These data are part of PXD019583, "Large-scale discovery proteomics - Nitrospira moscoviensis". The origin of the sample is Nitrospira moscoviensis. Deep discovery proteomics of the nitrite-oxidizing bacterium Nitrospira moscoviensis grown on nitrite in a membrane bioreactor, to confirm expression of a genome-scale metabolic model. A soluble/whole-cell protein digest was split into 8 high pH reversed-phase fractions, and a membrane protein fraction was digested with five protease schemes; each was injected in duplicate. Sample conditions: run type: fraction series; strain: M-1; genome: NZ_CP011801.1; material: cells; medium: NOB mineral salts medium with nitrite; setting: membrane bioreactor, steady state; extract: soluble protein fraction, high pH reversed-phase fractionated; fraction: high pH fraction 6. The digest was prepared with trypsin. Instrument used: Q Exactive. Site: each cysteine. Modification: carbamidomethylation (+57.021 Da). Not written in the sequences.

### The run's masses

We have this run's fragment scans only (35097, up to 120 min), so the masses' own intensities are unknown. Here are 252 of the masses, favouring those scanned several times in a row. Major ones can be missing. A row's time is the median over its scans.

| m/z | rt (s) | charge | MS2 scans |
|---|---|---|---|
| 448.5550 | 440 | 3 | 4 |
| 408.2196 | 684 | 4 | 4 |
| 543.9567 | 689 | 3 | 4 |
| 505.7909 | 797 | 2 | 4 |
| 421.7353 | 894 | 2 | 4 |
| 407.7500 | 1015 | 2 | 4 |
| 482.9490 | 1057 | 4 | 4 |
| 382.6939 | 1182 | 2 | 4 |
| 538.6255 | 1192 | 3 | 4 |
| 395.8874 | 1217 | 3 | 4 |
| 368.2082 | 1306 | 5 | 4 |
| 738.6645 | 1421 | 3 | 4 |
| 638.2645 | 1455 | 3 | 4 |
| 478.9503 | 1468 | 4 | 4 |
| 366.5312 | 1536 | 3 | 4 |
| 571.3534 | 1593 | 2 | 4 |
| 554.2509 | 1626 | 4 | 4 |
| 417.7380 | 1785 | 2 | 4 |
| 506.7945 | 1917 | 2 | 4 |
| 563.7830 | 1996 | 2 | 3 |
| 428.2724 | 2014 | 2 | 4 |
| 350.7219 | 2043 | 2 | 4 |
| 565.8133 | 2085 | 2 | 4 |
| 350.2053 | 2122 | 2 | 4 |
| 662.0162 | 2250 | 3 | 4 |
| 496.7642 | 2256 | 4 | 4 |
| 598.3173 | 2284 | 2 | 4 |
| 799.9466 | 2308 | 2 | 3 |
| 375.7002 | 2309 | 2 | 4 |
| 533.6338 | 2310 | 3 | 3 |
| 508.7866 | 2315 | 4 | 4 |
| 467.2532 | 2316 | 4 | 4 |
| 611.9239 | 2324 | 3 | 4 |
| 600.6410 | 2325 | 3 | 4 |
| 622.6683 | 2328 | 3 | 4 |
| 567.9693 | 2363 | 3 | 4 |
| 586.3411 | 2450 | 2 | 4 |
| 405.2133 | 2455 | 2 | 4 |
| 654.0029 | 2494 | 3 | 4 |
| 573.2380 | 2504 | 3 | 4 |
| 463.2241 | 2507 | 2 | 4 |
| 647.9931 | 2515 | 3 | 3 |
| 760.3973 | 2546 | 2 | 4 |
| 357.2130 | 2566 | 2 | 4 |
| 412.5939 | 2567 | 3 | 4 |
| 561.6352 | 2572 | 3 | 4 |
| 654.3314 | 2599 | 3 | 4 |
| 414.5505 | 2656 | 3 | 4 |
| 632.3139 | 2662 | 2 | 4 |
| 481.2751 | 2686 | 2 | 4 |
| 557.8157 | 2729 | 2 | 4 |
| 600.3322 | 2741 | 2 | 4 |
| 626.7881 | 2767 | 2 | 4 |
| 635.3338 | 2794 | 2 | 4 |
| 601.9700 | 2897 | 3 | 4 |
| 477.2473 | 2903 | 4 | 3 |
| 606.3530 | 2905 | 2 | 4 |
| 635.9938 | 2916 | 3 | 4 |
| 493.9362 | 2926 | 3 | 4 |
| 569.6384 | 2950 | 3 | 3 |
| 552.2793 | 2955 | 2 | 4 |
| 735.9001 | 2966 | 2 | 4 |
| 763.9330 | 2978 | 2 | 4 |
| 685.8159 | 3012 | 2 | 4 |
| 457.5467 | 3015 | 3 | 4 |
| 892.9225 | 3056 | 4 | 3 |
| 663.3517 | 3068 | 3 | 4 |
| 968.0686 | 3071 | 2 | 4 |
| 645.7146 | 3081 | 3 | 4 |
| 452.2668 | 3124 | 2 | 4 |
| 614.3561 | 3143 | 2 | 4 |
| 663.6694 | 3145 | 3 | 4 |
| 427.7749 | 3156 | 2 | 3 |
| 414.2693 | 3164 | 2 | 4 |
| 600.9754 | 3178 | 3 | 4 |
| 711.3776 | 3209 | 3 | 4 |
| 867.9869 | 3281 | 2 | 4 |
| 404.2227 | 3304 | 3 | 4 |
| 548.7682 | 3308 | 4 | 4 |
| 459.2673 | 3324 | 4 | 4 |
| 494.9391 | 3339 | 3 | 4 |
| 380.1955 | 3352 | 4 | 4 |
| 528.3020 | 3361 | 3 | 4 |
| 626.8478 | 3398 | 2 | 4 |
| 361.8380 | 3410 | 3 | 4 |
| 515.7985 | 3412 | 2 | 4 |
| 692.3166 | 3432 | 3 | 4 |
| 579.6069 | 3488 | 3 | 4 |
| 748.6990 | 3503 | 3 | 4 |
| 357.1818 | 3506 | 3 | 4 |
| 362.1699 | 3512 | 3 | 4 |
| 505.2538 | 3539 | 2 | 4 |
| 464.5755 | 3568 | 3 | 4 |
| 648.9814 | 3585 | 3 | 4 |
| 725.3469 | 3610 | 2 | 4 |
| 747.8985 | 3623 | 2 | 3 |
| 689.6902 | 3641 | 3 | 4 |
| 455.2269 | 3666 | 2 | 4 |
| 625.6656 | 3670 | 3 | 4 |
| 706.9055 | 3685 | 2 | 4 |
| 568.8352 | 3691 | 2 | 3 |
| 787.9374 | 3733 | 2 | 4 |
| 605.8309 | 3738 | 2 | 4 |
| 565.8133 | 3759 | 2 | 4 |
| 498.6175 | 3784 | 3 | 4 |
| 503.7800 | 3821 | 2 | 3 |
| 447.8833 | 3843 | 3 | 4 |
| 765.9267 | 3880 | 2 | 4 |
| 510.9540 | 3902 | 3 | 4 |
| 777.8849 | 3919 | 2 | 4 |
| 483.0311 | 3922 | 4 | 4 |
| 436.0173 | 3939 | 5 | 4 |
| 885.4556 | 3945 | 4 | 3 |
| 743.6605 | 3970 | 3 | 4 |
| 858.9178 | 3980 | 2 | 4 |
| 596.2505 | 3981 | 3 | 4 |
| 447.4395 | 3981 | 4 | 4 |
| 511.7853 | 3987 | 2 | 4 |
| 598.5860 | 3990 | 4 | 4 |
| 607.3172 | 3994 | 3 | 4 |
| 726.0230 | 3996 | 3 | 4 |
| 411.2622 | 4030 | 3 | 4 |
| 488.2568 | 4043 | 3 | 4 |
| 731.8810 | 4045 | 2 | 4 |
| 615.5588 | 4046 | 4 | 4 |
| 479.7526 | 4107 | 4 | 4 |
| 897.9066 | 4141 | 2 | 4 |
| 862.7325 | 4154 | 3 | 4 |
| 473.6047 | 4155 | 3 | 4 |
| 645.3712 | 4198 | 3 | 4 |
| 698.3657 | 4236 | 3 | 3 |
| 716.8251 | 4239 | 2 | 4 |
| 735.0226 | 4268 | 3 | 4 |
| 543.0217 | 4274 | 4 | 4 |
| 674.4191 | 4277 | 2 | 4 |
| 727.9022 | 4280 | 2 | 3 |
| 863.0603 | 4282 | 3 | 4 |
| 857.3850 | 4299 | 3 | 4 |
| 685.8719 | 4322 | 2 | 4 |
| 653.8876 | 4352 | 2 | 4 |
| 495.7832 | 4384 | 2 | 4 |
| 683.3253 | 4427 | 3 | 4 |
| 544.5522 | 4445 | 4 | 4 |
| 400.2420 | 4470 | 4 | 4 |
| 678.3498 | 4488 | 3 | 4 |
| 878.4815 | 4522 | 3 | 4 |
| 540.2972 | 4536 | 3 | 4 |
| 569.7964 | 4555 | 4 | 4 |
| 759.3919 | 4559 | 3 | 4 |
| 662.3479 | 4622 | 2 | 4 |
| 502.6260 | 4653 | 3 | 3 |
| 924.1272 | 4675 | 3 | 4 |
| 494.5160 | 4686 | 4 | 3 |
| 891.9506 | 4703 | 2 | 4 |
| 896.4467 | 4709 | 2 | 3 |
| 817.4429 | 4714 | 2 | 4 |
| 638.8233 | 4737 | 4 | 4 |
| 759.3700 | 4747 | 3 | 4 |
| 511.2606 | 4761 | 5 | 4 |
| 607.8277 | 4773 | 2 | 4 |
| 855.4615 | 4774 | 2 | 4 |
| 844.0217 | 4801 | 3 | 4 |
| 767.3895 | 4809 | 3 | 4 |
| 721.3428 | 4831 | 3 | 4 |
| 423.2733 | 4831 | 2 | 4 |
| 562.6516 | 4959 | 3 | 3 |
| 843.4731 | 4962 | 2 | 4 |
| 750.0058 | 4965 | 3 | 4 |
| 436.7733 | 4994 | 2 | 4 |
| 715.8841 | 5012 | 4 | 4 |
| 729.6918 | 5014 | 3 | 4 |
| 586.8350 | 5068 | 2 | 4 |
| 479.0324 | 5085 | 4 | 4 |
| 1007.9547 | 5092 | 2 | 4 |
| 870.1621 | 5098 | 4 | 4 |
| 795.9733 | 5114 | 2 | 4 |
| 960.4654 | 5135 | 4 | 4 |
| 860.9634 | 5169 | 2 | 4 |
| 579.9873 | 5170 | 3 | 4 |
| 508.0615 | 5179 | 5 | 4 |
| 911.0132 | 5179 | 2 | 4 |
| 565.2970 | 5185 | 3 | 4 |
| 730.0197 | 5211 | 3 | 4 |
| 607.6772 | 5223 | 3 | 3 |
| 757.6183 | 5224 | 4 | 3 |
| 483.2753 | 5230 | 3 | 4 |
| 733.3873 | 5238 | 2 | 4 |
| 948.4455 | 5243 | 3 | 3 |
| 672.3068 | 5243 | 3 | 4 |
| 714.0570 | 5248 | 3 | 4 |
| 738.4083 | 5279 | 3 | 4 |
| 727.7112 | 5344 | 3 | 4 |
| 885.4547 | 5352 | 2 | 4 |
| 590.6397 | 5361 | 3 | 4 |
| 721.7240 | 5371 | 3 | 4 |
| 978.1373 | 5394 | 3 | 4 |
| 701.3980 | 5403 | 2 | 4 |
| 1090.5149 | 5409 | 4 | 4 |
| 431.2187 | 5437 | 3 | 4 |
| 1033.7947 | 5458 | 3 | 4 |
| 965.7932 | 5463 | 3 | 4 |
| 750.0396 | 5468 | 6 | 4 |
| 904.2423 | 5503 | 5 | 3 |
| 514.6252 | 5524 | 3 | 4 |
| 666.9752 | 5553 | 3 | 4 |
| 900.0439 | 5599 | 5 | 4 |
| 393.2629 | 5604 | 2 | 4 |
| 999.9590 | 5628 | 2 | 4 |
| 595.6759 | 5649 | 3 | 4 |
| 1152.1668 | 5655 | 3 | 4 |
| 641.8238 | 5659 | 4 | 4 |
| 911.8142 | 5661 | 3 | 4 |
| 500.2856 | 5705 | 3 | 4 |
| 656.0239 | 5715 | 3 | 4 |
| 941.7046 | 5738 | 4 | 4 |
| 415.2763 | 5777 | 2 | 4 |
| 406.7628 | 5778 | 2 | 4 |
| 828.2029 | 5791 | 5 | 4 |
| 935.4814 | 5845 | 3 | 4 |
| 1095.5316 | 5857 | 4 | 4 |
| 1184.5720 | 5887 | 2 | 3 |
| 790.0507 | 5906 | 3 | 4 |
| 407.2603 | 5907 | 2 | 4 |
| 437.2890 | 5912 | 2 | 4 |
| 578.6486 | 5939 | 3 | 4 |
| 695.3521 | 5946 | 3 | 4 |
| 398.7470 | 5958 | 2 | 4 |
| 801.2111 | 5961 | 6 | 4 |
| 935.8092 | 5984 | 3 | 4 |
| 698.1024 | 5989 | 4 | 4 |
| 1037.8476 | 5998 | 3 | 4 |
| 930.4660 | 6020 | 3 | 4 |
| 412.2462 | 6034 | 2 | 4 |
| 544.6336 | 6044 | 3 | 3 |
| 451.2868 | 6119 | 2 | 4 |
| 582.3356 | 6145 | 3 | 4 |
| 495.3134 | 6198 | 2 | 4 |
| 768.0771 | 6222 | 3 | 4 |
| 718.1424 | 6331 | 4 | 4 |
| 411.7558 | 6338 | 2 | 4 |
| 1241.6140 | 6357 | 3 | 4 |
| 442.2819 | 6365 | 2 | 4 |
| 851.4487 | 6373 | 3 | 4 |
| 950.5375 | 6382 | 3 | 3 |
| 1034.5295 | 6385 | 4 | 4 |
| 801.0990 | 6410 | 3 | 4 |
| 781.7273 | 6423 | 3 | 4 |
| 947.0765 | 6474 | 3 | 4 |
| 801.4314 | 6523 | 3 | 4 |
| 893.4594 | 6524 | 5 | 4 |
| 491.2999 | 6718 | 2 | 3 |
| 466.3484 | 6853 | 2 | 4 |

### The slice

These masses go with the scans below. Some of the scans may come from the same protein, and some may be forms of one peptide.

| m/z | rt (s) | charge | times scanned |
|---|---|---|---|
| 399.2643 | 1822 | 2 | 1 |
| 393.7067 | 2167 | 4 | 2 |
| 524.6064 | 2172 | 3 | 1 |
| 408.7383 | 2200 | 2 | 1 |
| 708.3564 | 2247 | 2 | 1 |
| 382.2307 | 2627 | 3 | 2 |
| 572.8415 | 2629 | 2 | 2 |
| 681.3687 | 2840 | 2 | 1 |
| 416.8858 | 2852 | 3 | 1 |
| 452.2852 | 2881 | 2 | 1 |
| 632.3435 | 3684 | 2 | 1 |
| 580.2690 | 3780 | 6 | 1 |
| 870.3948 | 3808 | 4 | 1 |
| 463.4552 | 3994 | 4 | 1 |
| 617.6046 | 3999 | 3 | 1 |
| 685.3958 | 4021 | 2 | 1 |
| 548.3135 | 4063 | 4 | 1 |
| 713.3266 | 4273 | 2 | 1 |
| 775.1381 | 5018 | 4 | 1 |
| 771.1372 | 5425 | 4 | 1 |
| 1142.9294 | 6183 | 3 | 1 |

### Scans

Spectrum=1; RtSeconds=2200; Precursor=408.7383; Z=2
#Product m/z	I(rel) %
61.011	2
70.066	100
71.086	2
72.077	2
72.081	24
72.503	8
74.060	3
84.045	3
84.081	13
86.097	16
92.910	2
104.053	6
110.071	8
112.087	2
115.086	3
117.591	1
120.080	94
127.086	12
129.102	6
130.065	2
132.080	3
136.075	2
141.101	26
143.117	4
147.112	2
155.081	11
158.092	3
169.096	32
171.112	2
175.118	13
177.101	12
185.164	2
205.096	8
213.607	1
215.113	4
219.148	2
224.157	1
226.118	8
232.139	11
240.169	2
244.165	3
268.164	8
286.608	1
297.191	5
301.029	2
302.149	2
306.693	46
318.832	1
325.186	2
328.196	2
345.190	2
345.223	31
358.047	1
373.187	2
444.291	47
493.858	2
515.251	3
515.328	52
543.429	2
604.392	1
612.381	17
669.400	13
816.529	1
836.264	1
Peak assignments:
m/z 175.118: y1
m/z 232.139: y2
m/z 345.223: y3
m/z 444.291: y4
m/z 515.328: y5
m/z 612.381: y6
m/z 306.693: y6²⁺
m/z 669.400: y7
m/z 205.096: b2
m/z 302.149: b3
m/z 373.187: b4
m/z 158.092: y1-NH3
m/z 215.113: y2-NH3
m/z 328.196: y3-NH3
m/z 177.101: a2
m/z 345.190: a4
m/z 127.086: internal GP-CO
m/z 141.101: internal PA-CO
m/z 143.117: internal AV-CO
m/z 155.081: internal GP
m/z 169.096: internal PA
m/z 171.112: internal AV
m/z 226.118: internal GPA
m/z 268.164: internal PAV
m/z 325.186: internal GPAV
m/z 70.066: Imm-P
m/z 72.081: Imm-V
m/z 86.097: Imm-L/I
m/z 112.087: Imm-R-NH3
m/z 120.080: Imm-F
First choice: FGPAVIGR - firm, 99%

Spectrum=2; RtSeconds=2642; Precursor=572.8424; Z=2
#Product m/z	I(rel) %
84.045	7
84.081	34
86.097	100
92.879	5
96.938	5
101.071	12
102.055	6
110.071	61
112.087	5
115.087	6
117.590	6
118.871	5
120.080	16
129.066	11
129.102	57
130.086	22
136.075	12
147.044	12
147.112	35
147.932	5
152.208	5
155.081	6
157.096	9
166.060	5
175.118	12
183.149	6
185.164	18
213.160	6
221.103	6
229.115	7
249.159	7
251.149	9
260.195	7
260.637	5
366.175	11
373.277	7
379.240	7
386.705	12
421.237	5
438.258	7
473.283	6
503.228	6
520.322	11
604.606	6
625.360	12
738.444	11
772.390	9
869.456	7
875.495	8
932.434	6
Peak assignments:
m/z 147.112: y1
m/z 260.195: y2
m/z 373.277: y3
m/z 625.360: y5
m/z 738.444: y6
m/z 875.495: y7
m/z 438.258: y7²⁺
m/z 157.096: b2
m/z 520.322: b5
m/z 386.705: b7²⁺
m/z 130.086: y1-NH3
m/z 129.102: a2
m/z 185.164: internal VI-CO
m/z 213.160: internal VI
m/z 229.115: internal DL
m/z 251.149: internal IH
m/z 366.175: internal LHD
m/z 84.081: Imm-K-NH3
m/z 86.097: Imm-L/I
m/z 110.071: Imm-H
First choice: GVIHLHDLLK - firm, 99%

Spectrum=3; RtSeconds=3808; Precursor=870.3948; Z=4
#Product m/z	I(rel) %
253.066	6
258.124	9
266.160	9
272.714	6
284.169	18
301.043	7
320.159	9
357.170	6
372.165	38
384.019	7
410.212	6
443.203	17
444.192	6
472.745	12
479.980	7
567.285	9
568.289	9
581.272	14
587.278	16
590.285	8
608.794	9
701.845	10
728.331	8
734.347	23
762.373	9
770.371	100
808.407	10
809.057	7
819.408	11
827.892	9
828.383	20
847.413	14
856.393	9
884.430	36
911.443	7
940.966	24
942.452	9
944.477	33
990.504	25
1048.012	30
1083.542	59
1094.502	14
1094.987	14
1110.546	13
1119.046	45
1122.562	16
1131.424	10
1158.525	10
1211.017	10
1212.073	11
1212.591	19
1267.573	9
Peak assignments:
m/z 284.169: y2
m/z 587.278: y5
m/z 734.347: y6
m/z 944.477: y8
m/z 472.745: y8²⁺
m/z 1094.502: y19²⁺
m/z 1158.525: y20²⁺
m/z 856.393: y22³⁺
m/z 320.159: b3
m/z 911.443: b8
m/z 1211.017: b21²⁺
m/z 1267.573: b22²⁺
m/z 266.160: y2-H2O
m/z 770.371: b14-H2O²⁺
m/z 568.289: internal PGIYH
First choice: AFTN(+0.98)PLHENHQPGIYHCAGCDLPLFSSEHK with an M+1 precursor - speculative, 25% or AFTNPLHENHQPGIYHCAGCDLPLFSSEHK with an M+2 precursor - speculative, 25% or AFTNPLHEN(+0.98)HQPGIYHCAGCDLPLFSSEHK with an M+1 precursor - speculative, 20% or AFTNPLHENHQ(+0.98)PGIYHCAGCDLPLFSSEHK with an M+1 precursor - speculative, 20%
A deamidated peptide is hard to tell from a heavier isotope of the unmodified one.

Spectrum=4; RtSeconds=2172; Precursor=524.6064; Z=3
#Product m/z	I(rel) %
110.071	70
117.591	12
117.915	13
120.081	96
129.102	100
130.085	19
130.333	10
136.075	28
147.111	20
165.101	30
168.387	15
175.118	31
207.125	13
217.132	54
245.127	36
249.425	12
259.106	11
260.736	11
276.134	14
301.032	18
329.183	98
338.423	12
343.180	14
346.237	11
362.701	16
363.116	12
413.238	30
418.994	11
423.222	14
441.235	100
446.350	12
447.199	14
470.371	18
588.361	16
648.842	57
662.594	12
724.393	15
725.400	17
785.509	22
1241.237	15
Peak assignments:
m/z 147.111: y1
m/z 724.393: y6
m/z 362.701: y6²⁺
m/z 441.235: b3
m/z 343.180: b5²⁺
m/z 129.102: y1-H2O
m/z 130.085: y1-NH3
m/z 423.222: b3-H2O
m/z 413.238: a3
m/z 110.071: Imm-H
m/z 120.081: Imm-F
m/z 136.075: Imm-Y
First choice: RFHPFYPEHTLK - good, 90%

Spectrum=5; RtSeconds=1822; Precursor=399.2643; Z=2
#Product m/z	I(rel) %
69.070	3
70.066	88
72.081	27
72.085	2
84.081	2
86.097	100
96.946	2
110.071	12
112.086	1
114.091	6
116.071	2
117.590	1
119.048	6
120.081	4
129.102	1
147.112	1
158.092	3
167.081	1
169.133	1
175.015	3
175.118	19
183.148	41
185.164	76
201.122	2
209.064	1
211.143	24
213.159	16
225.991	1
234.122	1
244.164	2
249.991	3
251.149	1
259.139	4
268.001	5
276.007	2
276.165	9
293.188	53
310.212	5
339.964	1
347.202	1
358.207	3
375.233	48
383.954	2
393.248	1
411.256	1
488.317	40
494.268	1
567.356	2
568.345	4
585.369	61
Peak assignments:
m/z 175.118: y1
m/z 276.165: y2
m/z 375.233: y3
m/z 488.317: y4
m/z 585.369: y5
m/z 293.188: y5²⁺
m/z 213.159: b2
m/z 310.212: b3
m/z 158.092: y1-NH3
m/z 259.139: y2-NH3
m/z 358.207: y3-NH3
m/z 567.356: y5-H2O
m/z 568.345: y5-NH3
m/z 185.164: a2
m/z 183.148: internal PL-CO
m/z 201.122: internal VT
m/z 211.143: internal PL
m/z 411.256: internal PLVT
m/z 70.066: Imm-P
m/z 72.081: Imm-V
m/z 86.097: Imm-L/I
m/z 112.086: Imm-R-NH3
First choice: IVPLVTR - firm, 98%

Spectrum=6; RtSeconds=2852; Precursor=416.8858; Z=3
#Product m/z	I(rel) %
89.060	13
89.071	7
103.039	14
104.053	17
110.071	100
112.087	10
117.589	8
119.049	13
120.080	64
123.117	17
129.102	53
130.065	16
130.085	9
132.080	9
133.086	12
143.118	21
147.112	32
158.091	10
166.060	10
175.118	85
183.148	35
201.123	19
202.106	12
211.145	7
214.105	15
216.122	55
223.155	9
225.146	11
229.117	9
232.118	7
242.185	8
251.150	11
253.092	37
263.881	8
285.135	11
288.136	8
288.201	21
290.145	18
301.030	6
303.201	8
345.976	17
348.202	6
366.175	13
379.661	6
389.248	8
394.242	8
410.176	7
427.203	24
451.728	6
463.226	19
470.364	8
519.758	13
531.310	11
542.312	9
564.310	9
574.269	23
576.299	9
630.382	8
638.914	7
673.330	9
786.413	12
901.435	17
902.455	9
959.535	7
Peak assignments:
m/z 175.118: y1
m/z 290.145: y2
m/z 427.203: y3
m/z 214.105: y3²⁺
m/z 574.269: y4
m/z 673.330: y5
m/z 786.413: y6
m/z 519.758: y8²⁺
m/z 576.299: y9²⁺
m/z 211.145: b2
m/z 348.202: b3
m/z 463.226: b4
m/z 232.118: b4²⁺
m/z 158.091: y1-NH3
m/z 410.176: y3-NH3
m/z 183.148: a2
m/z 201.123: internal DL-CO
m/z 223.155: internal LH-CO
m/z 229.117: internal DL
m/z 251.150: internal LH
m/z 253.092: internal HD
m/z 285.135: internal FH
m/z 366.175: internal LHD
m/z 110.071: Imm-H
m/z 112.087: Imm-R-NH3
m/z 120.080: Imm-F
First choice: PLHDLVFHDR - firm, 99%

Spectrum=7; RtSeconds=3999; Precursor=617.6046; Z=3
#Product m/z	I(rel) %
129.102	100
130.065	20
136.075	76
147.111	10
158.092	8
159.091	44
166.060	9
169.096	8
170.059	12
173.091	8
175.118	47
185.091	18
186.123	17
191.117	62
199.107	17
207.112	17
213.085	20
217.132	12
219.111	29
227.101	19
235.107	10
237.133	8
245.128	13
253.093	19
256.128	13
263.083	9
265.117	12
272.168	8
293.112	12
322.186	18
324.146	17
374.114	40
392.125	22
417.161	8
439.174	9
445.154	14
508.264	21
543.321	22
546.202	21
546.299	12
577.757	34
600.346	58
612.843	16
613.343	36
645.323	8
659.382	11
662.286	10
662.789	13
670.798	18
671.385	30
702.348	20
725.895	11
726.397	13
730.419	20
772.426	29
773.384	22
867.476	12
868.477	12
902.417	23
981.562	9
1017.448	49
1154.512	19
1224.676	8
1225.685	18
Peak assignments:
m/z 175.118: y1
m/z 322.186: y2
m/z 508.264: y3
m/z 645.323: y4
m/z 702.348: y5
m/z 773.384: y6
m/z 902.417: y7
m/z 1017.448: y8
m/z 1154.512: y9
m/z 577.757: y9²⁺
m/z 670.798: y10²⁺
m/z 219.111: b2
m/z 158.092: y1-NH3
m/z 662.286: y10-NH3²⁺
m/z 191.117: a2
m/z 136.075: Imm-Y
m/z 159.091: Imm-W
m/z 662.789: y10-NH3²⁺ iso1
First choice: FAYEWHDEAGHWFR - firm, 99%

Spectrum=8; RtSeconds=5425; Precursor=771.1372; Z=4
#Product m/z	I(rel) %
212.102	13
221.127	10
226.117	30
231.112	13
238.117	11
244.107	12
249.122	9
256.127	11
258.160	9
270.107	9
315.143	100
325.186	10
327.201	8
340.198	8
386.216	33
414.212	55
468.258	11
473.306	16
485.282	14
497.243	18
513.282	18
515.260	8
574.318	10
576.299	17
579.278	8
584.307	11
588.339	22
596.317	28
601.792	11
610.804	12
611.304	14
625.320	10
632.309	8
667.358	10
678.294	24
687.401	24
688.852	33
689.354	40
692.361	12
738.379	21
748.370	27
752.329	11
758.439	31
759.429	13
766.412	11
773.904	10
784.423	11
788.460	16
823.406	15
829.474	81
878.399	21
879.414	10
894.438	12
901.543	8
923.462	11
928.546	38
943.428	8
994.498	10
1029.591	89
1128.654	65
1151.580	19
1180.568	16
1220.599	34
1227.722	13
Peak assignments:
m/z 579.278: y5
m/z 692.361: y6
m/z 823.406: y7
m/z 894.438: y8
m/z 1220.599: y12
m/z 610.804: y12²⁺
m/z 923.462: b9
m/z 1151.580: b11
m/z 576.299: b11²⁺
m/z 688.852: b13²⁺
m/z 738.379: b14²⁺
m/z 773.904: b15²⁺
m/z 601.792: y12-H2O²⁺
m/z 325.186: b3-H2O
m/z 611.304: y12²⁺ iso1
m/z 689.354: b13²⁺ iso1
First choice: VKDLMHAGADLPQVAESVPGTAAMLEMTAK - good, 90%
Further peaks fit a co-eluting peptide: AGWVVTVAAVDNLVK [z=2] - b3 315.143, b4 414.212, y4 473.306, b5 513.282, y6 687.401, y7 758.439, y8 829.474, y9 928.546, y10 1029.591, y11 1128.654, y12 1227.722

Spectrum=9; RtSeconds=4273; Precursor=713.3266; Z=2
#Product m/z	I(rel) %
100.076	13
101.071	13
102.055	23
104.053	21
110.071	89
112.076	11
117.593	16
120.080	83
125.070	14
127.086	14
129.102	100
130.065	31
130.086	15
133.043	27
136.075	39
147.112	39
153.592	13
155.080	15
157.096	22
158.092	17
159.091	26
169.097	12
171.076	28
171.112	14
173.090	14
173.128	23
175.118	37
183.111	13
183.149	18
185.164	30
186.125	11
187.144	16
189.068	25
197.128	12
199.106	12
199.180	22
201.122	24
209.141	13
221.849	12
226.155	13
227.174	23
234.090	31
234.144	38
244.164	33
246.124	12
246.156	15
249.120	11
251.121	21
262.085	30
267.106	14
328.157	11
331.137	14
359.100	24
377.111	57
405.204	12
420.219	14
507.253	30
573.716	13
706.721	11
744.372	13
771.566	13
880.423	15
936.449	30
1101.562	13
Peak assignments:
m/z 147.112: y1
m/z 234.144: y2
m/z 420.219: y3
m/z 507.253: y4
m/z 936.449: y8
m/z 262.085: b2
m/z 377.111: b3
m/z 129.102: y1-H2O
m/z 130.086: y1-NH3
m/z 359.100: b3-H2O
m/z 133.043: a1
m/z 234.090: a2
m/z 159.091: Imm-W
First choice: CTDLGCLVSWSK - firm, 99%

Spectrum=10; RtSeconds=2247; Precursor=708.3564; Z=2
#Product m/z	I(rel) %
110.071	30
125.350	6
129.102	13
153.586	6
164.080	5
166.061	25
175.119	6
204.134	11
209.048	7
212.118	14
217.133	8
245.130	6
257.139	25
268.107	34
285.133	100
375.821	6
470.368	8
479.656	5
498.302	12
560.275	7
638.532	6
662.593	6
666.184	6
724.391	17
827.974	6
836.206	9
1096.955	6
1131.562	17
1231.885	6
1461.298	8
Peak assignments:
m/z 498.302: y4
m/z 724.391: y6
m/z 1131.562: y9
m/z 285.133: b2
m/z 129.102: y1-H2O
m/z 257.139: a2
m/z 217.133: internal PF-CO
m/z 245.130: internal PF
m/z 110.071: Imm-H
First choice: FHPFYPEHTLK - good, 90%

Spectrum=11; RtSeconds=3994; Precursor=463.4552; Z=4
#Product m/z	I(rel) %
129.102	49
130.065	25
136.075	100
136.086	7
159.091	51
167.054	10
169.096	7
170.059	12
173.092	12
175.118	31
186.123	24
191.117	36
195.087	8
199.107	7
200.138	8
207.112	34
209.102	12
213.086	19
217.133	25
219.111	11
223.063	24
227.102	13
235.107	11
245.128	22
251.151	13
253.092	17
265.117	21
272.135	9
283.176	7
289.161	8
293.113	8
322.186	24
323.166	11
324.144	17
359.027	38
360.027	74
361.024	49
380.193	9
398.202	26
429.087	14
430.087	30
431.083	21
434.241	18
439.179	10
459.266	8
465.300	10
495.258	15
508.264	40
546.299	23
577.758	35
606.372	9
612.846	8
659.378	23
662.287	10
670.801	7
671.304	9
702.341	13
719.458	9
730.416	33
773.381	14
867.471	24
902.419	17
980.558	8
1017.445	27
The same neutral mass as scan 7, at another charge and at about the same time. Shared peaks include that scan's y2, y3, y5, y6, y7, y8, y9²⁺ and y10²⁺.
Peak assignments:
m/z 175.118: y1
m/z 322.186: y2
m/z 508.264: y3
m/z 323.166: y4²⁺
m/z 702.341: y5
m/z 773.381: y6
m/z 902.419: y7
m/z 1017.445: y8
m/z 577.758: y9²⁺
m/z 670.801: y10²⁺
m/z 219.111: b2
m/z 662.287: y10-NH3²⁺
m/z 191.117: a2
m/z 136.075: Imm-Y
m/z 159.091: Imm-W
m/z 671.304: y10²⁺ iso1
First choice: FAYEWHDEAGHWFR - firm, 99%
Further peaks fit a co-eluting peptide: GKPDPEPFLHALSGLNR [z=4] - b2 186.123, b3 283.176, y2 289.161, b4 398.202, y4 459.266, b5 495.258, y5 546.299, y6 659.378, y7 730.416, y8 867.471, y9 980.558

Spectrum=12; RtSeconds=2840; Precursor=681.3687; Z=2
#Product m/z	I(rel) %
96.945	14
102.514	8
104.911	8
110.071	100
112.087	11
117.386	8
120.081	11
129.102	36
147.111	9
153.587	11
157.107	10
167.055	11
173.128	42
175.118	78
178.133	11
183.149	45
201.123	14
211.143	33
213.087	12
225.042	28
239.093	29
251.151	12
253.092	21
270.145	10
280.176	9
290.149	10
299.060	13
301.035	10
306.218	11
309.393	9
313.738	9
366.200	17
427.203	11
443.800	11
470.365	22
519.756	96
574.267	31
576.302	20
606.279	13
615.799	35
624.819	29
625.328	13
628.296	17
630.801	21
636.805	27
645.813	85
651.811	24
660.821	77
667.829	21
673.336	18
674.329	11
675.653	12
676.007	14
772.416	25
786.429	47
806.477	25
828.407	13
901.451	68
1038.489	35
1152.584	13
Relative to scan 6, this peptide measures about 113.09 Da heavier. Recurring here: that scan's y1, y2, y3, y4, y5, y6, y8²⁺ and y9²⁺.
Peak assignments:
m/z 175.118: y1
m/z 290.149: y2
m/z 427.203: y3
m/z 574.267: y4
m/z 673.336: y5
m/z 786.429: y6
m/z 901.451: y7
m/z 519.756: y8²⁺
m/z 576.302: y9²⁺
m/z 624.819: y10²⁺
m/z 211.143: b2
m/z 157.107: y1-H2O
m/z 306.218: b3-H2O
m/z 183.149: a2
m/z 251.151: internal LH
m/z 253.092: internal HD
m/z 110.071: Imm-H
m/z 112.087: Imm-R-NH3
m/z 120.081: Imm-F
First choice: IPLHDLVFHDR - firm, 99%

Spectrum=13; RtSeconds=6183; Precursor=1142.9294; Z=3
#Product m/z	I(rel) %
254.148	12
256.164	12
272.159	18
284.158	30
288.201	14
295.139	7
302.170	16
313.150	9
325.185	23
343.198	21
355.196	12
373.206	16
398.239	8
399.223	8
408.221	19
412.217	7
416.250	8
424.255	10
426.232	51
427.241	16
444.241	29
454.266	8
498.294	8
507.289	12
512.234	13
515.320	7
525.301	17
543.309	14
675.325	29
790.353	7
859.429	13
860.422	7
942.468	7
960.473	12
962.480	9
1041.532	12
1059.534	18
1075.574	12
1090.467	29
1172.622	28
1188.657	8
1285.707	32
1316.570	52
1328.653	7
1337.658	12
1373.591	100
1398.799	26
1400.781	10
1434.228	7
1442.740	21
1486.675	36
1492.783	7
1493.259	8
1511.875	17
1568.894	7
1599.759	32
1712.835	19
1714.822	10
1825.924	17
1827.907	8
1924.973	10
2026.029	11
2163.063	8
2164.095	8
Peak assignments:
m/z 288.201: y2
m/z 675.325: y5
m/z 790.353: y6
m/z 1090.467: y9
m/z 1316.570: y11
m/z 1373.591: y12
m/z 1486.675: y13
m/z 1599.759: y14
m/z 1712.835: y15
m/z 1825.924: y16
m/z 1924.973: y17
m/z 2026.029: y18
m/z 2163.063: y19
m/z 1337.658: y24²⁺
m/z 1442.740: y26²⁺
m/z 302.170: b3
m/z 373.206: b4
m/z 444.241: b5
m/z 543.309: b6
m/z 1328.653: y24-H2O²⁺
m/z 1434.228: y26-NH3²⁺
m/z 284.158: b3-H2O
m/z 355.196: b4-H2O
m/z 426.232: b5-H2O
m/z 525.301: b6-H2O
m/z 1188.657: b24-H2O²⁺
m/z 416.250: a5
m/z 254.148: internal SLA-H2O
m/z 256.164: internal LAA
m/z 272.159: internal SLA
m/z 343.198: internal SLAA
m/z 512.234: internal PVEAD
First choice: TSLAAVPLPVEADHTVLLLIGPEGGWDEEELR - firm, 99%

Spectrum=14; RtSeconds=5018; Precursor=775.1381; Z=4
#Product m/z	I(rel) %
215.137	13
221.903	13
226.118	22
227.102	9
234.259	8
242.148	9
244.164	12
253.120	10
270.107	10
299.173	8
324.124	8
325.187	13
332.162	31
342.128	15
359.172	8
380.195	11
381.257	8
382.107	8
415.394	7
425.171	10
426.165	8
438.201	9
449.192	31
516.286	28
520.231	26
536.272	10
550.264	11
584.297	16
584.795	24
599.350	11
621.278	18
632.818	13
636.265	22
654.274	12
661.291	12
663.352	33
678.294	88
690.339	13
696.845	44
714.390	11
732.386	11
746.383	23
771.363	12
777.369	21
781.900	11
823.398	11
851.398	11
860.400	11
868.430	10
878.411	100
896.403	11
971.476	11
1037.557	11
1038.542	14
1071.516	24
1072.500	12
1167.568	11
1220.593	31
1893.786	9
Against scan 8, the neutral mass is about 16.00 Da heavier. Shared peaks include that scan's y7 and y12. Shifted by that mass, divided by the ion's charge: that scan's b11 to 1167.568, b11²⁺ to 584.297, b13²⁺ to 696.845, b14²⁺ to 746.383, b15²⁺ to 781.900.
Peak assignments:
m/z 823.398: y7
m/z 1220.593: y12
m/z 868.430: b8
m/z 1167.568: b11
m/z 584.297: b11²⁺
m/z 632.818: b12²⁺
m/z 696.845: b13²⁺
m/z 746.383: b14²⁺
m/z 781.900: b15²⁺
m/z 1071.516: y21-NH3²⁺
m/z 325.187: b3-H2O
m/z 851.398: b8-NH3
First choice: VKDLM(+15.99)HAGADLPQVAESVPGTAAMLEMTAK - good, 90%

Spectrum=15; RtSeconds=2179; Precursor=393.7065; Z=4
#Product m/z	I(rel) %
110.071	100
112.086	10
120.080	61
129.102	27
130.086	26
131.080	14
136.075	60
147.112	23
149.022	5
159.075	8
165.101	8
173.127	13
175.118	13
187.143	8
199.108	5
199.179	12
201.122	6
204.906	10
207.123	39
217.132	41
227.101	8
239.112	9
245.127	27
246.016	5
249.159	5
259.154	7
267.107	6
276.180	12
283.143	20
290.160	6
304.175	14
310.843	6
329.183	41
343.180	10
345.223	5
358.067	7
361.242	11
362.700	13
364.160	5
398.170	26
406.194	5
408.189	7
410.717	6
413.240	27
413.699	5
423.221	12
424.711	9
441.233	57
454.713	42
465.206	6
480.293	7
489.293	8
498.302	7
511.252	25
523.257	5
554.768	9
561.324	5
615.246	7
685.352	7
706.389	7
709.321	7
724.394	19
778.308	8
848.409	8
The same neutral mass as scan 4, at another charge and at about the same time. Shared peaks include that scan's b3, b5²⁺, y1, y6 and y6²⁺.
Peak assignments:
m/z 147.112: y1
m/z 361.242: y3
m/z 498.302: y4
m/z 724.394: y6
m/z 362.700: y6²⁺
m/z 304.175: b2
m/z 441.233: b3
m/z 685.352: b5
m/z 343.180: b5²⁺
m/z 848.409: b6
m/z 424.711: b6²⁺
m/z 129.102: y1-H2O
m/z 130.086: y1-NH3
m/z 480.293: y4-H2O
m/z 706.389: y6-H2O
m/z 423.221: b3-H2O
m/z 276.180: a2
m/z 413.240: a3
m/z 199.108: internal PE-CO
m/z 217.132: internal PF-CO
m/z 227.101: internal PE
m/z 239.112: internal HT
m/z 245.127: internal PF
m/z 267.107: internal EH
m/z 364.160: internal PEH
m/z 408.189: internal PFY
m/z 465.206: internal PEHT
m/z 110.071: Imm-H
m/z 112.086: Imm-R-NH3
m/z 120.080: Imm-F
m/z 136.075: Imm-Y
First choice: RFHPFYPEHTLK - firm, 99%

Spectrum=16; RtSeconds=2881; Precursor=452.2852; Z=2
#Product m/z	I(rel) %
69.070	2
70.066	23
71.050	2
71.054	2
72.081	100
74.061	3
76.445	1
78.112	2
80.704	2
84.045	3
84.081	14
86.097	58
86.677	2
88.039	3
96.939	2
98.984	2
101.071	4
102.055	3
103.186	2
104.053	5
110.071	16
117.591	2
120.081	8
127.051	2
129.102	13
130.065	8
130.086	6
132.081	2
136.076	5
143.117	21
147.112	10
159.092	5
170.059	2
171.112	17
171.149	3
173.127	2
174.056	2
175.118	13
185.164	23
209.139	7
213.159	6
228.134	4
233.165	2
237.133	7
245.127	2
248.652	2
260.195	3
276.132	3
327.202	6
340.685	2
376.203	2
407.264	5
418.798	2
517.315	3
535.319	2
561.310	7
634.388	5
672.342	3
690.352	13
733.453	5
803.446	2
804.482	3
Peak assignments:
m/z 147.112: y1
m/z 260.195: y2
m/z 407.264: y3
m/z 535.319: y4
m/z 634.388: y5
m/z 733.453: y6
m/z 804.482: y7
m/z 171.112: b2
m/z 129.102: y1-H2O
m/z 130.086: y1-NH3
m/z 143.117: a2
m/z 228.134: internal VQ
m/z 276.132: internal QF
m/z 327.202: internal VVQ
m/z 72.081: Imm-V
m/z 84.045: Imm-Q-NH3
m/z 84.081: Imm-K-NH3
m/z 86.097: Imm-L/I
m/z 101.071: Imm-Q
m/z 120.081: Imm-F
First choice: VAVVQFIK - firm, 99%

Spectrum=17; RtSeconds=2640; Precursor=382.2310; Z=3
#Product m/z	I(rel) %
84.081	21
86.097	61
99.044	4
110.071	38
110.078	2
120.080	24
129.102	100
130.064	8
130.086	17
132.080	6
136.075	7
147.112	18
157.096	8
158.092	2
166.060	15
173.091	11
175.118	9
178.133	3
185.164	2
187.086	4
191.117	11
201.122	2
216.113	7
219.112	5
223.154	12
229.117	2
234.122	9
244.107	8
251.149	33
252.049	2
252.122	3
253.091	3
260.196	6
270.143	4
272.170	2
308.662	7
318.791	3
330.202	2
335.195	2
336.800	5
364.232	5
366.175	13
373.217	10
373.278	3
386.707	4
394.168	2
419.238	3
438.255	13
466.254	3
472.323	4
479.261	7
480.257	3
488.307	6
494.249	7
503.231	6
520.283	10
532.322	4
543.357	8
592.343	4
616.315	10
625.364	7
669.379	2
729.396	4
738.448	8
The same neutral mass as scan 2, in a different charge state and at about the same time. The peaks in common include scan 2's b2, b7²⁺, y1, y2, y3, y5, y6 and y7²⁺.
Peak assignments:
m/z 147.112: y1
m/z 260.196: y2
m/z 373.278: y3
m/z 488.307: y4
m/z 625.364: y5
m/z 738.448: y6
m/z 438.255: y7²⁺
m/z 330.202: y8³⁺
m/z 157.096: b2
m/z 386.707: b7²⁺
m/z 130.086: y1-NH3
m/z 129.102: a2
m/z 201.122: internal DL-CO
m/z 223.154: internal IH-CO
m/z 229.117: internal DL
m/z 251.149: internal IH
m/z 253.091: internal HD
m/z 364.232: internal IHL
m/z 366.175: internal LHD
m/z 479.261: internal LHDL
m/z 503.231: internal HLHD
m/z 84.081: Imm-K-NH3
m/z 86.097: Imm-L/I
m/z 110.071: Imm-H
First choice: GVIHLHDLLK - firm, 99%

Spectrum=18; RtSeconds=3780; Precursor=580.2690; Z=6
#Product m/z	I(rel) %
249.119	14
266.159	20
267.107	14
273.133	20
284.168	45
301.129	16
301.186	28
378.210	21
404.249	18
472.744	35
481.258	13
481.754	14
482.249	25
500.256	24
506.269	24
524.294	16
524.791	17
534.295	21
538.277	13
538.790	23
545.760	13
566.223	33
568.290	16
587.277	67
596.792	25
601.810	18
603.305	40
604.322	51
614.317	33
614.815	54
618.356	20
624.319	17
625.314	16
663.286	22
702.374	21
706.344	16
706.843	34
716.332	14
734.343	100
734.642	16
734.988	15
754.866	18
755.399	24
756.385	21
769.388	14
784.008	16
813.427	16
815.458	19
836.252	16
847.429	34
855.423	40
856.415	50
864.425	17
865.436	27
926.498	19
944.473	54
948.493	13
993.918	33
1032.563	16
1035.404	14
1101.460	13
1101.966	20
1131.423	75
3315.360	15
Peak assignments:
m/z 284.168: y2
m/z 587.277: y5
m/z 734.343: y6
m/z 847.429: y7
m/z 944.473: y8
m/z 472.744: y8²⁺
m/z 266.159: y2-H2O
m/z 716.332: y6-H2O
m/z 568.290: internal PGIYH
First choice: AFTNPLHENHQPGIYHCAGCDLPLFSSEHK - tentative, 60% or other - tentative, 40%

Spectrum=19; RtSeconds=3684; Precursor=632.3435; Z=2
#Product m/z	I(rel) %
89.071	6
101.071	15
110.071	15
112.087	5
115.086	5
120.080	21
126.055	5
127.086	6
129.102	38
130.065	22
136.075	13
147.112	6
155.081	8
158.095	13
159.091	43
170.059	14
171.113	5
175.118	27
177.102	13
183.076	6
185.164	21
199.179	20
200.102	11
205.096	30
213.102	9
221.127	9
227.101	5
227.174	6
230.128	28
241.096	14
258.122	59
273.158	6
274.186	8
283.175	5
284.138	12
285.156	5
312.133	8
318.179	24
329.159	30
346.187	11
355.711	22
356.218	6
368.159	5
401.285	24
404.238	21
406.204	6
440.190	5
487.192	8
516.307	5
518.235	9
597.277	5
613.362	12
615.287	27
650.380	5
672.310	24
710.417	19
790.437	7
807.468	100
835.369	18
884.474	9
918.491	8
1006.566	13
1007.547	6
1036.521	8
Peak assignments:
m/z 175.118: y1
m/z 401.285: y3
m/z 516.307: y4
m/z 613.362: y5
m/z 710.417: y6
m/z 355.711: y6²⁺
m/z 807.468: y7
m/z 404.238: y7²⁺
m/z 1006.566: y9
m/z 258.122: b2
m/z 329.159: b3
m/z 790.437: y7-NH3
m/z 440.190: b4-NH3
m/z 230.128: a2
m/z 199.179: internal LL-CO
m/z 200.102: internal AQ
m/z 227.174: internal LL
m/z 101.071: Imm-Q
m/z 112.087: Imm-R-NH3
m/z 159.091: Imm-W
First choice: WAAQPPPDLLR - firm, 99%

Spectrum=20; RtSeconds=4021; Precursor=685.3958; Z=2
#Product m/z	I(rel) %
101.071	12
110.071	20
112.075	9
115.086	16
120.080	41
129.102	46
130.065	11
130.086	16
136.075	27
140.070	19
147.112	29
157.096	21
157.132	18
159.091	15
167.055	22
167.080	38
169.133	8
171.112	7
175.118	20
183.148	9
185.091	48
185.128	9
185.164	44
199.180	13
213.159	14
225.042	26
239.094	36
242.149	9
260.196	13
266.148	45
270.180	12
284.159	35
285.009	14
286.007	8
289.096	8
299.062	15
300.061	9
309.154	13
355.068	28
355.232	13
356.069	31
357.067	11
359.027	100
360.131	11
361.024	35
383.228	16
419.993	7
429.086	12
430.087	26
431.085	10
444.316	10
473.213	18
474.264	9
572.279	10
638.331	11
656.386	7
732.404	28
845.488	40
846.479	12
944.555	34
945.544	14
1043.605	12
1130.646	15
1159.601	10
Peak assignments:
m/z 147.112: y1
m/z 260.196: y2
m/z 444.316: y4
m/z 732.404: y6
m/z 845.488: y7
m/z 944.555: y8
m/z 1130.646: y10
m/z 129.102: y1-H2O
m/z 130.086: y1-NH3
m/z 309.154: b4-H2O
m/z 115.086: a2
m/z 101.071: Imm-Q
First choice: AAPSVVLCQALLK - firm, 99%

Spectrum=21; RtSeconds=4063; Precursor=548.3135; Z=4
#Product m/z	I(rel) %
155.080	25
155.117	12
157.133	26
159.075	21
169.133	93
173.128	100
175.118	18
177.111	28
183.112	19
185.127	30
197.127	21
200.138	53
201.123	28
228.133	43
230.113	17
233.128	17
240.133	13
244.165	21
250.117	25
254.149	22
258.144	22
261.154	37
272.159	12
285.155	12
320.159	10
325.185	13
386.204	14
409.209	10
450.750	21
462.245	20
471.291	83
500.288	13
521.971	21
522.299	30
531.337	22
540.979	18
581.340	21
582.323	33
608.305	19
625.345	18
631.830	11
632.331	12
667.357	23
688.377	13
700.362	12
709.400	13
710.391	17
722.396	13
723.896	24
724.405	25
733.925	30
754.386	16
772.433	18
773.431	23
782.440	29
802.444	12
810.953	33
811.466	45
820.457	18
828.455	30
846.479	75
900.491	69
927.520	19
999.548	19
Peak assignments:
m/z 733.925: y12²⁺
m/z 782.440: y13²⁺
m/z 521.971: y13³⁺
m/z 810.953: y14²⁺
m/z 540.979: y14³⁺
m/z 846.479: y15²⁺
m/z 159.075: b2
m/z 272.159: b3
m/z 386.204: b4
m/z 724.405: b8
m/z 802.444: y14-NH3²⁺
m/z 254.149: b3-H2O
m/z 900.491: b10-H2O
m/z 244.165: a3
m/z 285.155: internal GLN
First choice: TGLNIAGPPPRPLDRFEIVK - good, 90%
Further peaks fit a co-eluting peptide: SIGPYSLVTQQPLGGK [z=3] - b2 201.123, b3 258.144, y3 261.154, y5 471.291, y8 828.455, y9 927.520

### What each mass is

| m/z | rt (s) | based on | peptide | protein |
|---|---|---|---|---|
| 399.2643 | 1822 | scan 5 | IVPLVTR | Ribosomal RNA small subunit methyltransferase E (A0A0K2GD58) |
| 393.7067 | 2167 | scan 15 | RFHPFYPEHTLK | Putative quinol-cytochrome c reductase, cytochrome b subunit (A0A0K2G9T1) |
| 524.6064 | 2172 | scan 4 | RFHPFYPEHTLK | Putative quinol-cytochrome c reductase, cytochrome b subunit (A0A0K2G9T1) |
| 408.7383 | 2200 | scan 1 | FGPAVIGR | corrinoid adenosyltransferase (A0A0K2GBQ9) |
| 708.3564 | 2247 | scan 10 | FHPFYPEHTLK | Putative quinol-cytochrome c reductase, cytochrome b subunit (A0A0K2G9T1) |
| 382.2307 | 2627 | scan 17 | GVIHLHDLLK | kdsD |
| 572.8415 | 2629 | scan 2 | GVIHLHDLLK | kdsD |
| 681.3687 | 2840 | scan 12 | IPLHDLVFHDR | corrinoid adenosyltransferase (A0A0K2GBQ9) |
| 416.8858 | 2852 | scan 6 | PLHDLVFHDR | corrinoid adenosyltransferase (A0A0K2GBQ9) |
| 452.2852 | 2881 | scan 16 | VAVVQFIK | corrinoid adenosyltransferase (A0A0K2GBQ9) |
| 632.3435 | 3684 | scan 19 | WAAQPPPDLLR | corrinoid adenosyltransferase (A0A0K2GBQ9) |
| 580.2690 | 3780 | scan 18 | AFTNPLHENHQPGIYHCAGCDLPLFSSEHK (uncertain) | msrB, if the peptide is right |
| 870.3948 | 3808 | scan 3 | AFTN(+0.98)PLHENHQPGIYHCAGCDLPLFSSEHK with an M+1 precursor (uncertain) | msrB |
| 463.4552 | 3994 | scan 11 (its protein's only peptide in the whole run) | FAYEWHDEAGHWFR | 50S ribosomal protein L21 (A0A0K2G9U1) (rests on one peptide) |
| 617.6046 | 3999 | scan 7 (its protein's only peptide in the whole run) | FAYEWHDEAGHWFR | 50S ribosomal protein L21 (A0A0K2G9U1) (rests on one peptide) |
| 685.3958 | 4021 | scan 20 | AAPSVVLCQALLK | Ribosomal RNA small subunit methyltransferase E (A0A0K2GD58) |
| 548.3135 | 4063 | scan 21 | TGLNIAGPPPRPLDRFEIVK | Putative quinol-cytochrome c reductase, iron sulfur subunit (A0A0K2GAT1) |
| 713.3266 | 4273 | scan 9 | CTDLGCLVSWSK | Putative quinol-cytochrome c reductase, iron sulfur subunit (A0A0K2GAT1) |
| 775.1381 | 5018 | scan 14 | VKDLM(+15.99)HAGADLPQVAESVPGTAAMLEMTAK | kdsD |
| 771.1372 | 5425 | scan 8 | VKDLMHAGADLPQVAESVPGTAAMLEMTAK | kdsD |
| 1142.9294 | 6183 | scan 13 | TSLAAVPLPVEADHTVLLLIGPEGGWDEEELR | Ribosomal RNA small subunit methyltransferase E (A0A0K2GD58) |

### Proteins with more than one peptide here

- Scans 1, 6, 12, 16 and 19: 5 peptides of corrinoid adenosyltransferase (NITMOv2_1603, A0A0K2GBQ9). These scans cover residues 117-124, 203-224 and 295-302 of its 433 residues.
- Scans 2, 8, 14 and 17: 2 peptides of D-arabinose 5-phosphate isomerase (kdsD, A0A0K2GFH1). These scans cover residues 219-248 and 329-338 of its 342 residues.
- Scans 4, 10 and 15: 2 peptides of Putative quinol-cytochrome c reductase, cytochrome b subunit (NITMOv2_1280, A0A0K2G9T1). These scans cover residues 227-238 of its 348 residues.
- Scans 5, 13 and 20: 3 peptides of Ribosomal RNA small subunit methyltransferase E (NITMOv2_2478, A0A0K2GD58). These scans cover residues 73-85, 104-110 and 175-206 of its 244 residues.
- Scans 9 and 21: 2 peptides of Putative quinol-cytochrome c reductase, iron sulfur subunit (NITMOv2_1279, A0A0K2GAT1). These scans cover residues 89-100 and 117-136 of its 148 residues.